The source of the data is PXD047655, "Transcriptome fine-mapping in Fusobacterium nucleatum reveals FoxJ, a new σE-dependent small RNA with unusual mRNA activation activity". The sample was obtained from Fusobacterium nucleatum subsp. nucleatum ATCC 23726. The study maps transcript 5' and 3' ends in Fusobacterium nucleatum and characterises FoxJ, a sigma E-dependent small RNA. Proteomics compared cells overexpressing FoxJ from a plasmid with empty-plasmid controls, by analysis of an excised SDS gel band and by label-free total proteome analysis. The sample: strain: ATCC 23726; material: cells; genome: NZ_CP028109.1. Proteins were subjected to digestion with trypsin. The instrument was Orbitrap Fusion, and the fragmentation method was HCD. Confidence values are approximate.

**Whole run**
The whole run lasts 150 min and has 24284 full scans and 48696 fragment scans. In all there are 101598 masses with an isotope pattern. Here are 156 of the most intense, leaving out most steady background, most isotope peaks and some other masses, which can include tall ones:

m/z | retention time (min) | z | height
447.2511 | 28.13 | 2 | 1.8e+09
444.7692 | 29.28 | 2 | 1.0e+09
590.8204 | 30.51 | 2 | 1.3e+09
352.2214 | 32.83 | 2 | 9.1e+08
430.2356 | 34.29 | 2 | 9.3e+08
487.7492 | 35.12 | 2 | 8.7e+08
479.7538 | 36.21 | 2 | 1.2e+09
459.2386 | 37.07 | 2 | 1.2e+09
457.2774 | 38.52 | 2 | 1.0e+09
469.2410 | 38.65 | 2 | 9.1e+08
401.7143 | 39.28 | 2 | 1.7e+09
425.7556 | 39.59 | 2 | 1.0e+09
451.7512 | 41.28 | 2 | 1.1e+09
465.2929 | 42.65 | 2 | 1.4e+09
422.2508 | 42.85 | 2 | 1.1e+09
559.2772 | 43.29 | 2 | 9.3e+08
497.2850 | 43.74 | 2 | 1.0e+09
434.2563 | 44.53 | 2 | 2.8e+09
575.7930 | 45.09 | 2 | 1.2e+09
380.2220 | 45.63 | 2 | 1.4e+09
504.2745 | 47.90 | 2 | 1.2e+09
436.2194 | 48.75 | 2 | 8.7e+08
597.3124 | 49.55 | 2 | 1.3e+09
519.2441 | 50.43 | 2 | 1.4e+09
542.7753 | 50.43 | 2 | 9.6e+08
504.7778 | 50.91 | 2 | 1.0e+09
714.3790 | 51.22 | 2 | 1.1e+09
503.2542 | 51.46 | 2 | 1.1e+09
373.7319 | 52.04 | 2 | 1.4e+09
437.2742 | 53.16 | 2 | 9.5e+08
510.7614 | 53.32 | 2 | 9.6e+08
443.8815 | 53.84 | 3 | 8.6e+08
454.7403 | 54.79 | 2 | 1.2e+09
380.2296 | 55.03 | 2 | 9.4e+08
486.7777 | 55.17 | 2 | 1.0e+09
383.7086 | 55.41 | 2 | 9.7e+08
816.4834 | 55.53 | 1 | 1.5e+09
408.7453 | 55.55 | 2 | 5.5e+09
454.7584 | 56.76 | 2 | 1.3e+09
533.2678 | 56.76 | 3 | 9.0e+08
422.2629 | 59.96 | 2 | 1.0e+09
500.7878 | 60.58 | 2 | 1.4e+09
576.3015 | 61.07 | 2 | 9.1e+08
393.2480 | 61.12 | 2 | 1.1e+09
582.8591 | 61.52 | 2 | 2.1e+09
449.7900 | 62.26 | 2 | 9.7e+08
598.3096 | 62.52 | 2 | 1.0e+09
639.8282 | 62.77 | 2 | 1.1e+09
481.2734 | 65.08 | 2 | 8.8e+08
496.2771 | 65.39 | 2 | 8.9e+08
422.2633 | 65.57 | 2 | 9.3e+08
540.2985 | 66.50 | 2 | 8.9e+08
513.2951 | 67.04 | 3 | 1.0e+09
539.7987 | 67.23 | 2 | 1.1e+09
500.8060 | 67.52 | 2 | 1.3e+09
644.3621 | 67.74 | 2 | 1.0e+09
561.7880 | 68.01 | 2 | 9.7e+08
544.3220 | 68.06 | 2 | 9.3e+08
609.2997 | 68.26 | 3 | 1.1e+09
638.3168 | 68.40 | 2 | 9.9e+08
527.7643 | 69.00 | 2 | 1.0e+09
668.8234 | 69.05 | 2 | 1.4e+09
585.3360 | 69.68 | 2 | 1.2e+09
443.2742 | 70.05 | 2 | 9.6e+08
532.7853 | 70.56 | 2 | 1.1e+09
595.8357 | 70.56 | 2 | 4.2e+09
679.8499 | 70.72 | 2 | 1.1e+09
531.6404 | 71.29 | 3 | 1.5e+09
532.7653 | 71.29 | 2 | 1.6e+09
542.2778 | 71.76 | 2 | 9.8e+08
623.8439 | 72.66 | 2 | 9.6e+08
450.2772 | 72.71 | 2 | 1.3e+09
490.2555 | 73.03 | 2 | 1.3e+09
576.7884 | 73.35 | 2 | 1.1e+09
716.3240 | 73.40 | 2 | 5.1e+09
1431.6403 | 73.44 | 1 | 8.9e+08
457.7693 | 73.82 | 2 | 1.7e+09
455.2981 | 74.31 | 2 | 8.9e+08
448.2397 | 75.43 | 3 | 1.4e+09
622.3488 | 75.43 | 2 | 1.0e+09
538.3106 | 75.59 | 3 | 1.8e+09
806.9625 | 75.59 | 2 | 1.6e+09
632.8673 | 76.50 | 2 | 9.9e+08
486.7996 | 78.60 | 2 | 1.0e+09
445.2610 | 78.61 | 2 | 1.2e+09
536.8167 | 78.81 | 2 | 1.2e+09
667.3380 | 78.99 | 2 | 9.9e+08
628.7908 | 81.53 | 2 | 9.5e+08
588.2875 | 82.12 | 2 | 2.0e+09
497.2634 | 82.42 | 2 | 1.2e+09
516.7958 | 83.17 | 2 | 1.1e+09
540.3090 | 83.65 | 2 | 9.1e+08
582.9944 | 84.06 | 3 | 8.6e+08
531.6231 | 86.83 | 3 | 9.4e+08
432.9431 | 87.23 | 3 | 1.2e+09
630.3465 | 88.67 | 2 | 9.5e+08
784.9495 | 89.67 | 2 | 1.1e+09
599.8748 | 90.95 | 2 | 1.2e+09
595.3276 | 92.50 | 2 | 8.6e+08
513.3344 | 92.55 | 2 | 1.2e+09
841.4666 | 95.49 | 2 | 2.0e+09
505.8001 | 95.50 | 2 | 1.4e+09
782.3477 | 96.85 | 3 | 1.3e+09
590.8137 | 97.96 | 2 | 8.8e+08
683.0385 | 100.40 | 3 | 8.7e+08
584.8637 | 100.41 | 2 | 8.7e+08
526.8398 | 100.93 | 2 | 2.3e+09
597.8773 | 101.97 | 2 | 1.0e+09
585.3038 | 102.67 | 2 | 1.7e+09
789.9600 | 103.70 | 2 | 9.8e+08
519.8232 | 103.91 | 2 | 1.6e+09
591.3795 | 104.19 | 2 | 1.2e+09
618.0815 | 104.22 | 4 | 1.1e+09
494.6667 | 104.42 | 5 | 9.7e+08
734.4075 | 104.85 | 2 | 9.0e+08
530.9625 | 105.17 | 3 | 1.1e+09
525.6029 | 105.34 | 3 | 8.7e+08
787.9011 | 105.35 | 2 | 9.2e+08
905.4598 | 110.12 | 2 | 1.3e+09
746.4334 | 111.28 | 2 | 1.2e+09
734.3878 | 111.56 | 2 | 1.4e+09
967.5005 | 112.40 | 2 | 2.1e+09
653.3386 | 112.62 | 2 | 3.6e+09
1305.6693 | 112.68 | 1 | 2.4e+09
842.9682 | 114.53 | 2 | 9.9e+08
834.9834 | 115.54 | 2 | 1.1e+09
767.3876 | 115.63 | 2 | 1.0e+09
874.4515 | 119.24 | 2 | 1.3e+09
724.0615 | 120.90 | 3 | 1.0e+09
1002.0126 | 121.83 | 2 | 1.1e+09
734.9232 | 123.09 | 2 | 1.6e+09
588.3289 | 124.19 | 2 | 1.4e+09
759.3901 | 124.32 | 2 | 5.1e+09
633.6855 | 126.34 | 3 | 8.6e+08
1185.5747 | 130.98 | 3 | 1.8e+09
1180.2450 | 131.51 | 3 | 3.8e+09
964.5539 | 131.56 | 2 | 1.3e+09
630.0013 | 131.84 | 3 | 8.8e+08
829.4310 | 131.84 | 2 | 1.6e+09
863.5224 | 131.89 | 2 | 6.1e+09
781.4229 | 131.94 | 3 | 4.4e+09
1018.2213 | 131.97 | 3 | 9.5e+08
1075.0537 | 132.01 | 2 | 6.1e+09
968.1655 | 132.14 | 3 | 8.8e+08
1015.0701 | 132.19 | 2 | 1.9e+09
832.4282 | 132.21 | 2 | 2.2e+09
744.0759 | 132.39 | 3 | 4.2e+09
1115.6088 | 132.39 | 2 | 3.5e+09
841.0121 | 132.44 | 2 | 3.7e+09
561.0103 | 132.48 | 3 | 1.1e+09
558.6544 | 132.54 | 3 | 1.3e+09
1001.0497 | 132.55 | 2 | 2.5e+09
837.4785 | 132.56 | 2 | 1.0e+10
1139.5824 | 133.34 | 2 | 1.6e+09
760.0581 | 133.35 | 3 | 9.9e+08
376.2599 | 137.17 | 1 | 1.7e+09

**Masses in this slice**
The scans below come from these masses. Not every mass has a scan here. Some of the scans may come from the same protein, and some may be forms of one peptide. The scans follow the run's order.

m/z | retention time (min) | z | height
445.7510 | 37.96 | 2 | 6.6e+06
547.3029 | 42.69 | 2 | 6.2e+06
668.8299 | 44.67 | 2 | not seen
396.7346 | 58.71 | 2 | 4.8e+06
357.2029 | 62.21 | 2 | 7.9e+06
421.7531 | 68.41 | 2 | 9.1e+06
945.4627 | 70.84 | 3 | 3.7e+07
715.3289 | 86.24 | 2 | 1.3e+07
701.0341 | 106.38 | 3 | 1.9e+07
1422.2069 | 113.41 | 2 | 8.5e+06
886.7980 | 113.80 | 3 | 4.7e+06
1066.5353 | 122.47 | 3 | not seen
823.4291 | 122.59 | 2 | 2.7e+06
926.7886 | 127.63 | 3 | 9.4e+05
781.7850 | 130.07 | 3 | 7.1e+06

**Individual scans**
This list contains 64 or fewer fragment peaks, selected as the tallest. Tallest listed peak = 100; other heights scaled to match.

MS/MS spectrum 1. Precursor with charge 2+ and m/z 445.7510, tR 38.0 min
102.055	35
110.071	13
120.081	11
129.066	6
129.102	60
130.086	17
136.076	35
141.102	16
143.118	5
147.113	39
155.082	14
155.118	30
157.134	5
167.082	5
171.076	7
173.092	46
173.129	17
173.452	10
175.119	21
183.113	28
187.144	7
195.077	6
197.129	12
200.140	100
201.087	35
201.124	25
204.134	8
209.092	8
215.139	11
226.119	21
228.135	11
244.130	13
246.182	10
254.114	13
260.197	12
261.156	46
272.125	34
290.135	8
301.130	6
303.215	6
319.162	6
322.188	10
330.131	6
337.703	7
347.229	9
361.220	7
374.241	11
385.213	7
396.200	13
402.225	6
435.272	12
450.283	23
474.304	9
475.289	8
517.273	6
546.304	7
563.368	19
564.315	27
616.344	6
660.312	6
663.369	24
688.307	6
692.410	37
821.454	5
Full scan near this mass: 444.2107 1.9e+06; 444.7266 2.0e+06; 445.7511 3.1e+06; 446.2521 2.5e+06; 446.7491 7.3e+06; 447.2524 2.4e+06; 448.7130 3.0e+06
Best hit: NISTTINK, probability 98%
Annotated peaks: [(200.140, "a2+"), (129.102, "y1-H2O+"), (261.156, "y2+"), (147.113, "y1+"), (272.125, "internal STT-H2O"), (663.369, "y6+"), (130.086, "y1-NH3+"), (244.130, "y2-NH3+"), (228.135, "b2+"), (374.241, "y3+"), (290.135, "internal STT"), (475.289, "y4+")]
Likely interfering peptide: AEEIFRK [z=2] - b2+ 201.087, y2+ 303.215, b3+ 330.131, y3+ 450.283, y4+ 563.368, y5+ 692.410, y6+ 821.454

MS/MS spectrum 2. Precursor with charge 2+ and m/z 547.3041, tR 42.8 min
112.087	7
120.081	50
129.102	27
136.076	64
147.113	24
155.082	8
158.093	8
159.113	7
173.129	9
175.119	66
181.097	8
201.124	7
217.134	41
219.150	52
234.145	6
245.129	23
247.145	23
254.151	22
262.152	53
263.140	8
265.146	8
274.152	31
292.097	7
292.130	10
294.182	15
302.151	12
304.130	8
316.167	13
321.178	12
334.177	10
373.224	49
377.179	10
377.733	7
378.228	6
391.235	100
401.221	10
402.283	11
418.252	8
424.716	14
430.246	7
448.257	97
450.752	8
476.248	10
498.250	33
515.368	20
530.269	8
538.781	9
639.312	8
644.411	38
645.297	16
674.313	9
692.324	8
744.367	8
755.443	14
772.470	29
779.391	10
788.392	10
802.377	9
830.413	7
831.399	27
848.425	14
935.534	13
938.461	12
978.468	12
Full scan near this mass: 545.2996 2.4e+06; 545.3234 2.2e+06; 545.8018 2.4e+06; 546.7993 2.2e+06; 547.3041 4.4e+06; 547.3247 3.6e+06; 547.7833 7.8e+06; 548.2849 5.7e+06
Best hit: GTYQEIVKR, probability 99%
Annotated peaks: [(175.119, "y1+"), (136.076, "imm Y"), (644.411, "y5+"), (772.470, "y6+"), (515.368, "y4+"), (755.443, "y6-NH3+"), (935.534, "y7+"), (402.283, "y3+"), (674.313, "b6-H2O+"), (158.093, "y1-NH3+"), (692.324, "b6+"), (304.130, "b3-H2O+"), (377.733, "y6-H2O++"), (112.087, "imm R-NH3"), (378.228, "y6-NH3++")]

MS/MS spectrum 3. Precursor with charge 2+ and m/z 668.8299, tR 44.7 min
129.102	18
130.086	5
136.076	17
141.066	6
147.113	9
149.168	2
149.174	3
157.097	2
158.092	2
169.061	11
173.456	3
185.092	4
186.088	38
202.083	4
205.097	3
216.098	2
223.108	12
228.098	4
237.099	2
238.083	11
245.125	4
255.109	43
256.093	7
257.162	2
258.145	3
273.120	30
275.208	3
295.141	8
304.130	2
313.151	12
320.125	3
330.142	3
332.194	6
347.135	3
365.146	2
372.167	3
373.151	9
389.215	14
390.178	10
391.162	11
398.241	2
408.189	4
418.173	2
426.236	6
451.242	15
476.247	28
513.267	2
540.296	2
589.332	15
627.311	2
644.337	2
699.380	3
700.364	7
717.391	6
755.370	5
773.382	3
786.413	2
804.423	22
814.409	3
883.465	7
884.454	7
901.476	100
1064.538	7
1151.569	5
Best hit: ANSYPSQLSGGQK, probability 99%
Annotated peaks: [(901.476, "y9+"), (255.109, "b3-H2O+"), (186.088, "b2+"), (273.120, "b3+"), (476.247, "y5+"), (804.423, "y8+"), (129.102, "y1-H2O+"), (136.076, "imm Y"), (589.332, "y6+"), (451.242, "y9++"), (389.215, "y4+"), (313.151, "internal PSQ"), (169.061, "b2-NH3+"), (147.113, "y1+"), (295.141, "internal PSQ-H2O"), (884.454, "y9-NH3+"), (1064.538, "y10+"), (700.364, "y7-NH3+"), (256.093, "b3-NH3+"), (883.465, "y9-H2O+"), (717.391, "y7+"), (332.194, "y3+"), (426.236, "internal PSQL"), (130.086, "y1-NH3+"), (1151.569, "y11+"), (202.083, "internal NS"), (245.125, "a3+"), (185.092, "internal PS"), (258.145, "y2-NH3+"), (330.142, "internal SGGQ"), (347.135, "internal NSY-H2O"), (699.380, "y7-H2O+"), (257.162, "y2-H2O+"), (418.173, "b4-H2O+"), (216.098, "internal SQ"), (786.413, "y8-H2O+"), (513.267, "internal PSQLS"), (157.097, "internal PS-CO"), (158.092, "a2+"), (365.146, "internal NSY")]

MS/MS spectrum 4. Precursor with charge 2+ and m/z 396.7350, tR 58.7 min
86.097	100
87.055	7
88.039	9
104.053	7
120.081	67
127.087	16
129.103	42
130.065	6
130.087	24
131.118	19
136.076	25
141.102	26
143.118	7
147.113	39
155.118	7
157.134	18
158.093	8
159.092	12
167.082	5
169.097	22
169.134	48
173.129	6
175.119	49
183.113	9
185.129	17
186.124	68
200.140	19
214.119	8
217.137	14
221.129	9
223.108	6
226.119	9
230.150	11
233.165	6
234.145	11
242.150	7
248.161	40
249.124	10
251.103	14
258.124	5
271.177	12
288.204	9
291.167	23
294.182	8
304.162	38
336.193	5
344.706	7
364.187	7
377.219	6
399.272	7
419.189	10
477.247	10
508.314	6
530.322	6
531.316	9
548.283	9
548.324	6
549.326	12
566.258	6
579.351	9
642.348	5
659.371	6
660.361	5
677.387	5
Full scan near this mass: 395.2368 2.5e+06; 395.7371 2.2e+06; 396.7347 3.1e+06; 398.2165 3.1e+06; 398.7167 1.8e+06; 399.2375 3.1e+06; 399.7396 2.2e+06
Best hit: NVAIFTK, probability 90%
Annotated peaks: [(86.097, "imm L/I"), (186.124, "a2+"), (120.081, "imm F"), (129.103, "y1-H2O+"), (248.161, "y2+"), (147.113, "y1+"), (130.087, "y1-NH3+"), (230.150, "y2-H2O+"), (579.351, "y5+"), (214.119, "b2+"), (87.055, "a1+"), (377.219, "y3-H2O+"), (508.314, "y4+")]

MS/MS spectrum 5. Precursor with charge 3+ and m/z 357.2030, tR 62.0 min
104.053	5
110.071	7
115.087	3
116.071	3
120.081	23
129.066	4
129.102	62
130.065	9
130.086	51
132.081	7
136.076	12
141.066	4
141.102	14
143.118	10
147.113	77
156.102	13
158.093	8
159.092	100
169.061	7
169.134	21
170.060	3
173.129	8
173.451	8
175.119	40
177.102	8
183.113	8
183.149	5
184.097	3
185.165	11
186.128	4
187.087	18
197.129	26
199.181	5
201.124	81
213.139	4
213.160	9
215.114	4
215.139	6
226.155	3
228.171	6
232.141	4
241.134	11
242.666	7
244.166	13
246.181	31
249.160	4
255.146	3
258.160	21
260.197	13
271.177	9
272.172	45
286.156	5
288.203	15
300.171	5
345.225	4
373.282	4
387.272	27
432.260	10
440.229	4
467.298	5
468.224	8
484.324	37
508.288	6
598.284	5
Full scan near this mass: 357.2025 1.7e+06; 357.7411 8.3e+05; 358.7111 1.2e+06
Best hit: not identified

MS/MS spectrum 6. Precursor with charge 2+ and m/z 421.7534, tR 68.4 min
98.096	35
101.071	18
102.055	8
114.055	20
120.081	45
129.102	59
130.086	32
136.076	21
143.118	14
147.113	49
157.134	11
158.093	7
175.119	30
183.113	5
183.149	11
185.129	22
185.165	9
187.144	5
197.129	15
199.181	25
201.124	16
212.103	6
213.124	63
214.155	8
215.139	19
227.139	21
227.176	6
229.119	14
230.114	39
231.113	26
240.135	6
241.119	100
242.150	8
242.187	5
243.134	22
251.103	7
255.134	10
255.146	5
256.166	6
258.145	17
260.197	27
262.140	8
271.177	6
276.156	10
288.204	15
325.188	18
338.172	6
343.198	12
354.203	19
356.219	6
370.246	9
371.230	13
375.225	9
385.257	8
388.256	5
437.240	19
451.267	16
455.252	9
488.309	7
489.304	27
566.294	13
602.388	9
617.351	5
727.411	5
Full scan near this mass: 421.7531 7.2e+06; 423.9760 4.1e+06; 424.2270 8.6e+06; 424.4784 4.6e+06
Best hit: KPEDILK, probability 70%
Annotated peaks: [(129.102, "y1-H2O+"), (147.113, "y1+"), (130.086, "y1-NH3+"), (260.197, "y2+"), (102.055, "imm E"), (488.309, "y4+"), (338.172, "b3-NH3+"), (242.187, "y2-H2O+"), (617.351, "y5+")]

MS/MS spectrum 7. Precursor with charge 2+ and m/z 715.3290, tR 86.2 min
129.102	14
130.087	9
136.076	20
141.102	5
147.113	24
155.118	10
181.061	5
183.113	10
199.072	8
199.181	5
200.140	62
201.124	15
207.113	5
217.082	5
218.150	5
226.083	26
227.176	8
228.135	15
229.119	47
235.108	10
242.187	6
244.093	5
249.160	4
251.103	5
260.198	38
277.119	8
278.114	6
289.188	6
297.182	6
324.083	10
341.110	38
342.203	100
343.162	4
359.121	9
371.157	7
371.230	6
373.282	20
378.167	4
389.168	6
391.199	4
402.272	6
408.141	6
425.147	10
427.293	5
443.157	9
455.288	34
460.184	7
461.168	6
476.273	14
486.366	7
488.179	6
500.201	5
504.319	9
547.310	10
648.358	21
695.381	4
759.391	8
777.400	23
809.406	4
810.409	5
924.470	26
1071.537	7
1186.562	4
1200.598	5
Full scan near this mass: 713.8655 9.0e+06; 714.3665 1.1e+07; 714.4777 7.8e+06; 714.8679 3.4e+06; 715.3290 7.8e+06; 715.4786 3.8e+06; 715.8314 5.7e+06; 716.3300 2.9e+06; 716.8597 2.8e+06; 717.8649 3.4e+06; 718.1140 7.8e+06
Best hit: ENDFFETASEIK, probability 99%
Annotated peaks: [(260.198, "y2+"), (341.110, "b3-H2O+"), (924.470, "y8+"), (226.083, "b2-H2O+"), (147.113, "y1+"), (777.400, "y7+"), (648.358, "y6+"), (129.102, "y1-H2O+"), (476.273, "y4+"), (547.310, "y5+"), (359.121, "b3+"), (130.087, "y1-NH3+"), (759.391, "y7-H2O+"), (1071.537, "y9+"), (242.187, "y2-H2O+"), (371.230, "y3-H2O+"), (389.168, "internal ETAS"), (488.179, "b4-H2O+"), (244.093, "b2+"), (1186.562, "y10+"), (378.167, "internal FET")]

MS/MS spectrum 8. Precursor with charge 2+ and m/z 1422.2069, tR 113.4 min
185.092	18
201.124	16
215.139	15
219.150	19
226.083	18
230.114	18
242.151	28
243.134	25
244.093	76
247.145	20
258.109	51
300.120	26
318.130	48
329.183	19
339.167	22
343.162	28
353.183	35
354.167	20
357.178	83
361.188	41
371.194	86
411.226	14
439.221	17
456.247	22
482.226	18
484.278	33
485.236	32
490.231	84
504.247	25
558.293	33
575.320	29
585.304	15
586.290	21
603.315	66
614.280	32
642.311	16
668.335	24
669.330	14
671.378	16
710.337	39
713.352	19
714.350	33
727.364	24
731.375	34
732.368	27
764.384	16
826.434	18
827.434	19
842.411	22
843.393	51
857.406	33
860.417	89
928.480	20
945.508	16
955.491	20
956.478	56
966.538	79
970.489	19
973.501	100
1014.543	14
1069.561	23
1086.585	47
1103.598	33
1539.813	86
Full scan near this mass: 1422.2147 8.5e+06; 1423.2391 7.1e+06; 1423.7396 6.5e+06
Best hit: EIEIEDLAKRYGFFLGSTTN[Deamidated]PAENK, probability 35%; else EIEIEDLAKRYGFFLGSTTNPAEN[Deamidated]K, probability 10%; else EIEIEDLAKRYGFFLGSTTNPAENK isolated at M+1, probability 10%
Either deamidation, or the instrument picked a heavier isotope.
Annotated peaks, taking the likeliest candidate: [(558.293, "y5+"), (857.406, "y8-H2O+"), (243.134, "b2+"), (842.411, "b7+"), (354.167, "b3-H2O+"), (215.139, "a2+")]

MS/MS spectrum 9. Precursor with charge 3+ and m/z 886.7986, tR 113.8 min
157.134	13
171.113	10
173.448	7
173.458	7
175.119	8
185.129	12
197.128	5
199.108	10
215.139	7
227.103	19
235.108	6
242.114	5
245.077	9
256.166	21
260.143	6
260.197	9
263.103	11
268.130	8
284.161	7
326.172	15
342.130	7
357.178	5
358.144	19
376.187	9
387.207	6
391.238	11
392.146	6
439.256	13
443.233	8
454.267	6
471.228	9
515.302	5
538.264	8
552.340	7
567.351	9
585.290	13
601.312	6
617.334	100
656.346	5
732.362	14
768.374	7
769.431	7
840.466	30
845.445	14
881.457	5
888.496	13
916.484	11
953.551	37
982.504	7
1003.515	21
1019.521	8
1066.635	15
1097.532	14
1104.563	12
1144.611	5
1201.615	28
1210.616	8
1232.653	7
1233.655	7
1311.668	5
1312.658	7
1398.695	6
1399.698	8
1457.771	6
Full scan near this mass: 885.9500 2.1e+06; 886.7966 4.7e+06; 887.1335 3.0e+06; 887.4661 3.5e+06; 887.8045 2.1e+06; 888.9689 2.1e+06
Best hit: ALAMKPEVILFDEPTSALDPEMIK, probability 99%
Annotated peaks: [(617.334, "y5+"), (953.551, "b9+"), (840.466, "b8+"), (1201.615, "y11+"), (1003.515, "y9+"), (256.166, "b3+"), (358.144, "internal PEM"), (227.103, "internal PE"), (326.172, "internal PEV"), (1066.635, "b10+"), (845.445, "y7+"), (732.362, "y6+"), (439.256, "internal PEVI"), (157.134, "a2+"), (585.290, "internal PTSALD"), (185.129, "b2+"), (1104.563, "y10+"), (916.484, "y8+"), (391.238, "y3+"), (263.103, "internal FD"), (171.113, "internal PT-CO"), (199.108, "internal PT"), (260.197, "y2+"), (471.228, "internal PEMI"), (245.077, "internal DE"), (376.187, "internal LFD"), (1312.658, "y12-H2O+"), (342.130, "internal DEP"), (552.340, "internal PEVIL"), (260.143, "internal MK"), (601.312, "y11++"), (235.108, "internal FD-CO"), (454.267, "internal KPEV"), (1457.771, "b13+"), (387.207, "b4+"), (392.146, "internal FDE"), (515.302, "b5+"), (357.178, "internal PTSA")]
Likely interfering peptide: ITSASTLDTIMVFTDR [z=2] - y1+ 175.119, b2+ 215.139, y4+ 538.264, y6+ 768.374, y7+ 881.457, y8+ 982.504, y9+ 1097.532, y10+ 1210.616, y11+ 1311.668, y12+ 1398.695

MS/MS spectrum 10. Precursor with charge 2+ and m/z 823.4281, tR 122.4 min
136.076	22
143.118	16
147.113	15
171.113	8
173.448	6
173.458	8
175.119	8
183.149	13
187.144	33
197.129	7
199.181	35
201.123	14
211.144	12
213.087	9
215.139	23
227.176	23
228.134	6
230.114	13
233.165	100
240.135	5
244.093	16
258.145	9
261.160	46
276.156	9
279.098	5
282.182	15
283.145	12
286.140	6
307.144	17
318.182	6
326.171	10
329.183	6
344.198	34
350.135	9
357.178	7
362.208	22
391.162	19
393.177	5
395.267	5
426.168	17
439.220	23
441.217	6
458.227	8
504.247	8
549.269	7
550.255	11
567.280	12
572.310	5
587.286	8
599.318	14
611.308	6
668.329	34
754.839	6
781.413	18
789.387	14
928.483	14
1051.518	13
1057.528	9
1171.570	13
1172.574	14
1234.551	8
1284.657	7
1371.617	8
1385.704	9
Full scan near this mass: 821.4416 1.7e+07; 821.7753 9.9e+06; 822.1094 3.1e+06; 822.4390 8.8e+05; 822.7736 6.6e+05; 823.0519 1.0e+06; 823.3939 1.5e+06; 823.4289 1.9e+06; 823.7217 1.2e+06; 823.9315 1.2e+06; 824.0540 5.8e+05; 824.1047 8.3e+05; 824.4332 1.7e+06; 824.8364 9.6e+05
Best hit: FITLNEFLTQYEK, probability 99%
Annotated peaks: [(233.165, "a2+"), (261.160, "b2+"), (668.329, "y5+"), (344.198, "b3-H2O+"), (187.144, "internal IT-CO"), (439.220, "y3+"), (215.139, "internal IT"), (136.076, "imm Y"), (362.208, "b3+"), (391.162, "internal NEF"), (781.413, "y6+"), (244.093, "internal NE"), (147.113, "y1+"), (928.483, "y7+"), (1172.574, "y9+ M+1"), (230.114, "internal TQ"), (1171.570, "y9+"), (567.280, "y4+"), (550.255, "y4-NH3+"), (276.156, "y2+"), (258.145, "y2-H2O+"), (1057.528, "y8+"), (1385.704, "y11+"), (504.247, "internal LNEF"), (458.227, "internal TLNE"), (197.129, "internal IT-H2O"), (357.178, "internal LNE"), (1284.657, "y10+"), (549.269, "y4-H2O+"), (329.183, "internal TLN"), (228.134, "internal LN"), (393.177, "internal TQY"), (572.310, "b5-NH3+")]

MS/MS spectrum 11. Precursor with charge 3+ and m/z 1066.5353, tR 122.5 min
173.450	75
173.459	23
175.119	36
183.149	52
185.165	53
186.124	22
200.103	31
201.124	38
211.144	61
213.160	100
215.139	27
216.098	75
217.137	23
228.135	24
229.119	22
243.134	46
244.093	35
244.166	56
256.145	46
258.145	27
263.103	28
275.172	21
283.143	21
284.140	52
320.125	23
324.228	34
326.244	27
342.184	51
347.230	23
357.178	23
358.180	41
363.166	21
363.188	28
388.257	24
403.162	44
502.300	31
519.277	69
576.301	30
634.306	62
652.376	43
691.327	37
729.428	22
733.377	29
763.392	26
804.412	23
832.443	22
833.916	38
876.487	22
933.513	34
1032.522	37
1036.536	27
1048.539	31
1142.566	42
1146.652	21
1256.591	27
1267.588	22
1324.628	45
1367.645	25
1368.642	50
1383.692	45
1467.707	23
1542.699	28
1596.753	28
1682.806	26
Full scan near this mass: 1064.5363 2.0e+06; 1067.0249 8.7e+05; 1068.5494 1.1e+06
Best hit: none found

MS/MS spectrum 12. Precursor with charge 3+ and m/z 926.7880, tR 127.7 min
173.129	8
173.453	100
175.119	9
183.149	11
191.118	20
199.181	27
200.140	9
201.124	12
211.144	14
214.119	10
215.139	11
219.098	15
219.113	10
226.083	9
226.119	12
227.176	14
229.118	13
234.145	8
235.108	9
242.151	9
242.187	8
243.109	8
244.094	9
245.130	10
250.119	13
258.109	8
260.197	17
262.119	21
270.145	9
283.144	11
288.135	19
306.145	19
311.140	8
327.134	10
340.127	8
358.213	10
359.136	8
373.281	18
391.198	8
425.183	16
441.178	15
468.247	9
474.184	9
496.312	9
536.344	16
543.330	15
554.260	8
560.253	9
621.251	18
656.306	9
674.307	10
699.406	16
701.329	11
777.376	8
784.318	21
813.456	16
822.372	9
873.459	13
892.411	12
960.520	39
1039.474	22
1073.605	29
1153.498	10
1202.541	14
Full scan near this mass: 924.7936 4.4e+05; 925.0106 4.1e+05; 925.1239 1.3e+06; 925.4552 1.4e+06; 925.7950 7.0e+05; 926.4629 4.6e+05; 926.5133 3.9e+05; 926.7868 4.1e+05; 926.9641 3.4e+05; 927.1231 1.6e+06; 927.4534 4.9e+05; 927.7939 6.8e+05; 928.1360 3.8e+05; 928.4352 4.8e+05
Best hit: AFSIKDDDFYFNNQLFNYYLLK, probability 99%
Annotated peaks: [(960.520, "y7+"), (1073.605, "y8+"), (1039.474, "b9+"), (191.118, "a2+"), (306.145, "b3+"), (288.135, "b3-H2O+"), (373.281, "y3+"), (260.197, "y2+"), (536.344, "y4+"), (425.183, "internal YFN"), (813.456, "y6+"), (699.406, "y5+"), (441.178, "internal NYY"), (1202.541, "b10+"), (892.411, "b8+"), (219.113, "b2+"), (474.184, "internal KDDD"), (554.260, "internal NYYL"), (242.187, "y2-H2O+"), (777.376, "b7+")]

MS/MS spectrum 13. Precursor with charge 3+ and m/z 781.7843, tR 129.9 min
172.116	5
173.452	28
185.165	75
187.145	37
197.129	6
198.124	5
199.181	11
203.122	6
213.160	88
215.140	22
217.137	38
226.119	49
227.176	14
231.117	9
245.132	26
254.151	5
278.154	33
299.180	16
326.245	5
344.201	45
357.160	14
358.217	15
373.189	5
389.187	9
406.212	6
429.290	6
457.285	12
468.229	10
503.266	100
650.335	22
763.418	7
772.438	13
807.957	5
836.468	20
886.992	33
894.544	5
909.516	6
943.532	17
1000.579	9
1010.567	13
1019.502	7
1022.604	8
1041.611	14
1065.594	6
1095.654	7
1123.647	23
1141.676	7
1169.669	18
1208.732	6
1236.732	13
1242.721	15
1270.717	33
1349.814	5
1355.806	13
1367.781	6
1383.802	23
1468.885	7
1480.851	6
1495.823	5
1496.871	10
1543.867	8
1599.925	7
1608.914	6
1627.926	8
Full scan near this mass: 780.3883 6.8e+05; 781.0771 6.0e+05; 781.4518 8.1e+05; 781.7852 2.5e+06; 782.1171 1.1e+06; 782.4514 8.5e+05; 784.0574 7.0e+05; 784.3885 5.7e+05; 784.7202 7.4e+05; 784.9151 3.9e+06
Best hit: none found

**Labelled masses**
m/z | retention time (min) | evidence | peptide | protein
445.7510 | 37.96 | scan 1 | NISTTINK | ABC transporter, ATP-binding protein (D5RDT4)
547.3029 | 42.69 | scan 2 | GTYQEIVKR | Purine nucleoside phosphorylase (D5RB65)
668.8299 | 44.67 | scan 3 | ANSYPSQLSGGQK | ABC transporter, ATP-binding protein (D5RDT4)
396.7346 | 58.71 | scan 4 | NVAIFTK | Purine nucleoside phosphorylase (D5RB65)
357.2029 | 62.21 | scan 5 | unknown | -
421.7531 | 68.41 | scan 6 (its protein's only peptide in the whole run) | KPEDILK (uncertain) | Autotransporter beta-domain protein (A0A133PG38), if the peptide is right (rests on one peptide)
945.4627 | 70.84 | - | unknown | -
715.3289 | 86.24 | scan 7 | ENDFFETASEIK | Uncharacterized protein (D5REG5)
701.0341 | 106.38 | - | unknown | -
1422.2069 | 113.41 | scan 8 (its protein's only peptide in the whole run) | EIEIEDLAKRYGFFLGSTTN[Deamidated]PAENK (only a guess) | Autotransporter beta-domain protein (A0A133PG38), if the peptide is right (rests on one peptide)
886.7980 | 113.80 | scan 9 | ALAMKPEVILFDEPTSALDPEMIK | ABC transporter, ATP-binding protein (D5RDT4)
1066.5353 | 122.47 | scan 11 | unknown | -
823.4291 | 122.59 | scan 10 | FITLNEFLTQYEK | Uncharacterized protein (D5REG5)
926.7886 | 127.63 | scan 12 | AFSIKDDDFYFNNQLFNYYLLK | Purine nucleoside phosphorylase (D5RB65)
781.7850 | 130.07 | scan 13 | unknown | -

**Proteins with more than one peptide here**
- Scans 1, 3 and 9: 3 peptides of ABC transporter, ATP-binding protein (HMPREF0397_1369, D5RDT4). These scans cover residues 19-26, 130-142 and 150-173 of its 242 residues.
- Scans 2, 4 and 12: 3 peptides of Purine nucleoside phosphorylase (HMPREF0397_0450, D5RB65). These scans cover residues 91-97, 123-131 and 179-200 of its 242 residues.
- Scans 7 and 10: 2 peptides of Uncharacterized protein (HMPREF0397_1600, D5REG5). These scans cover residues 37-48 and 173-185 of its 292 residues.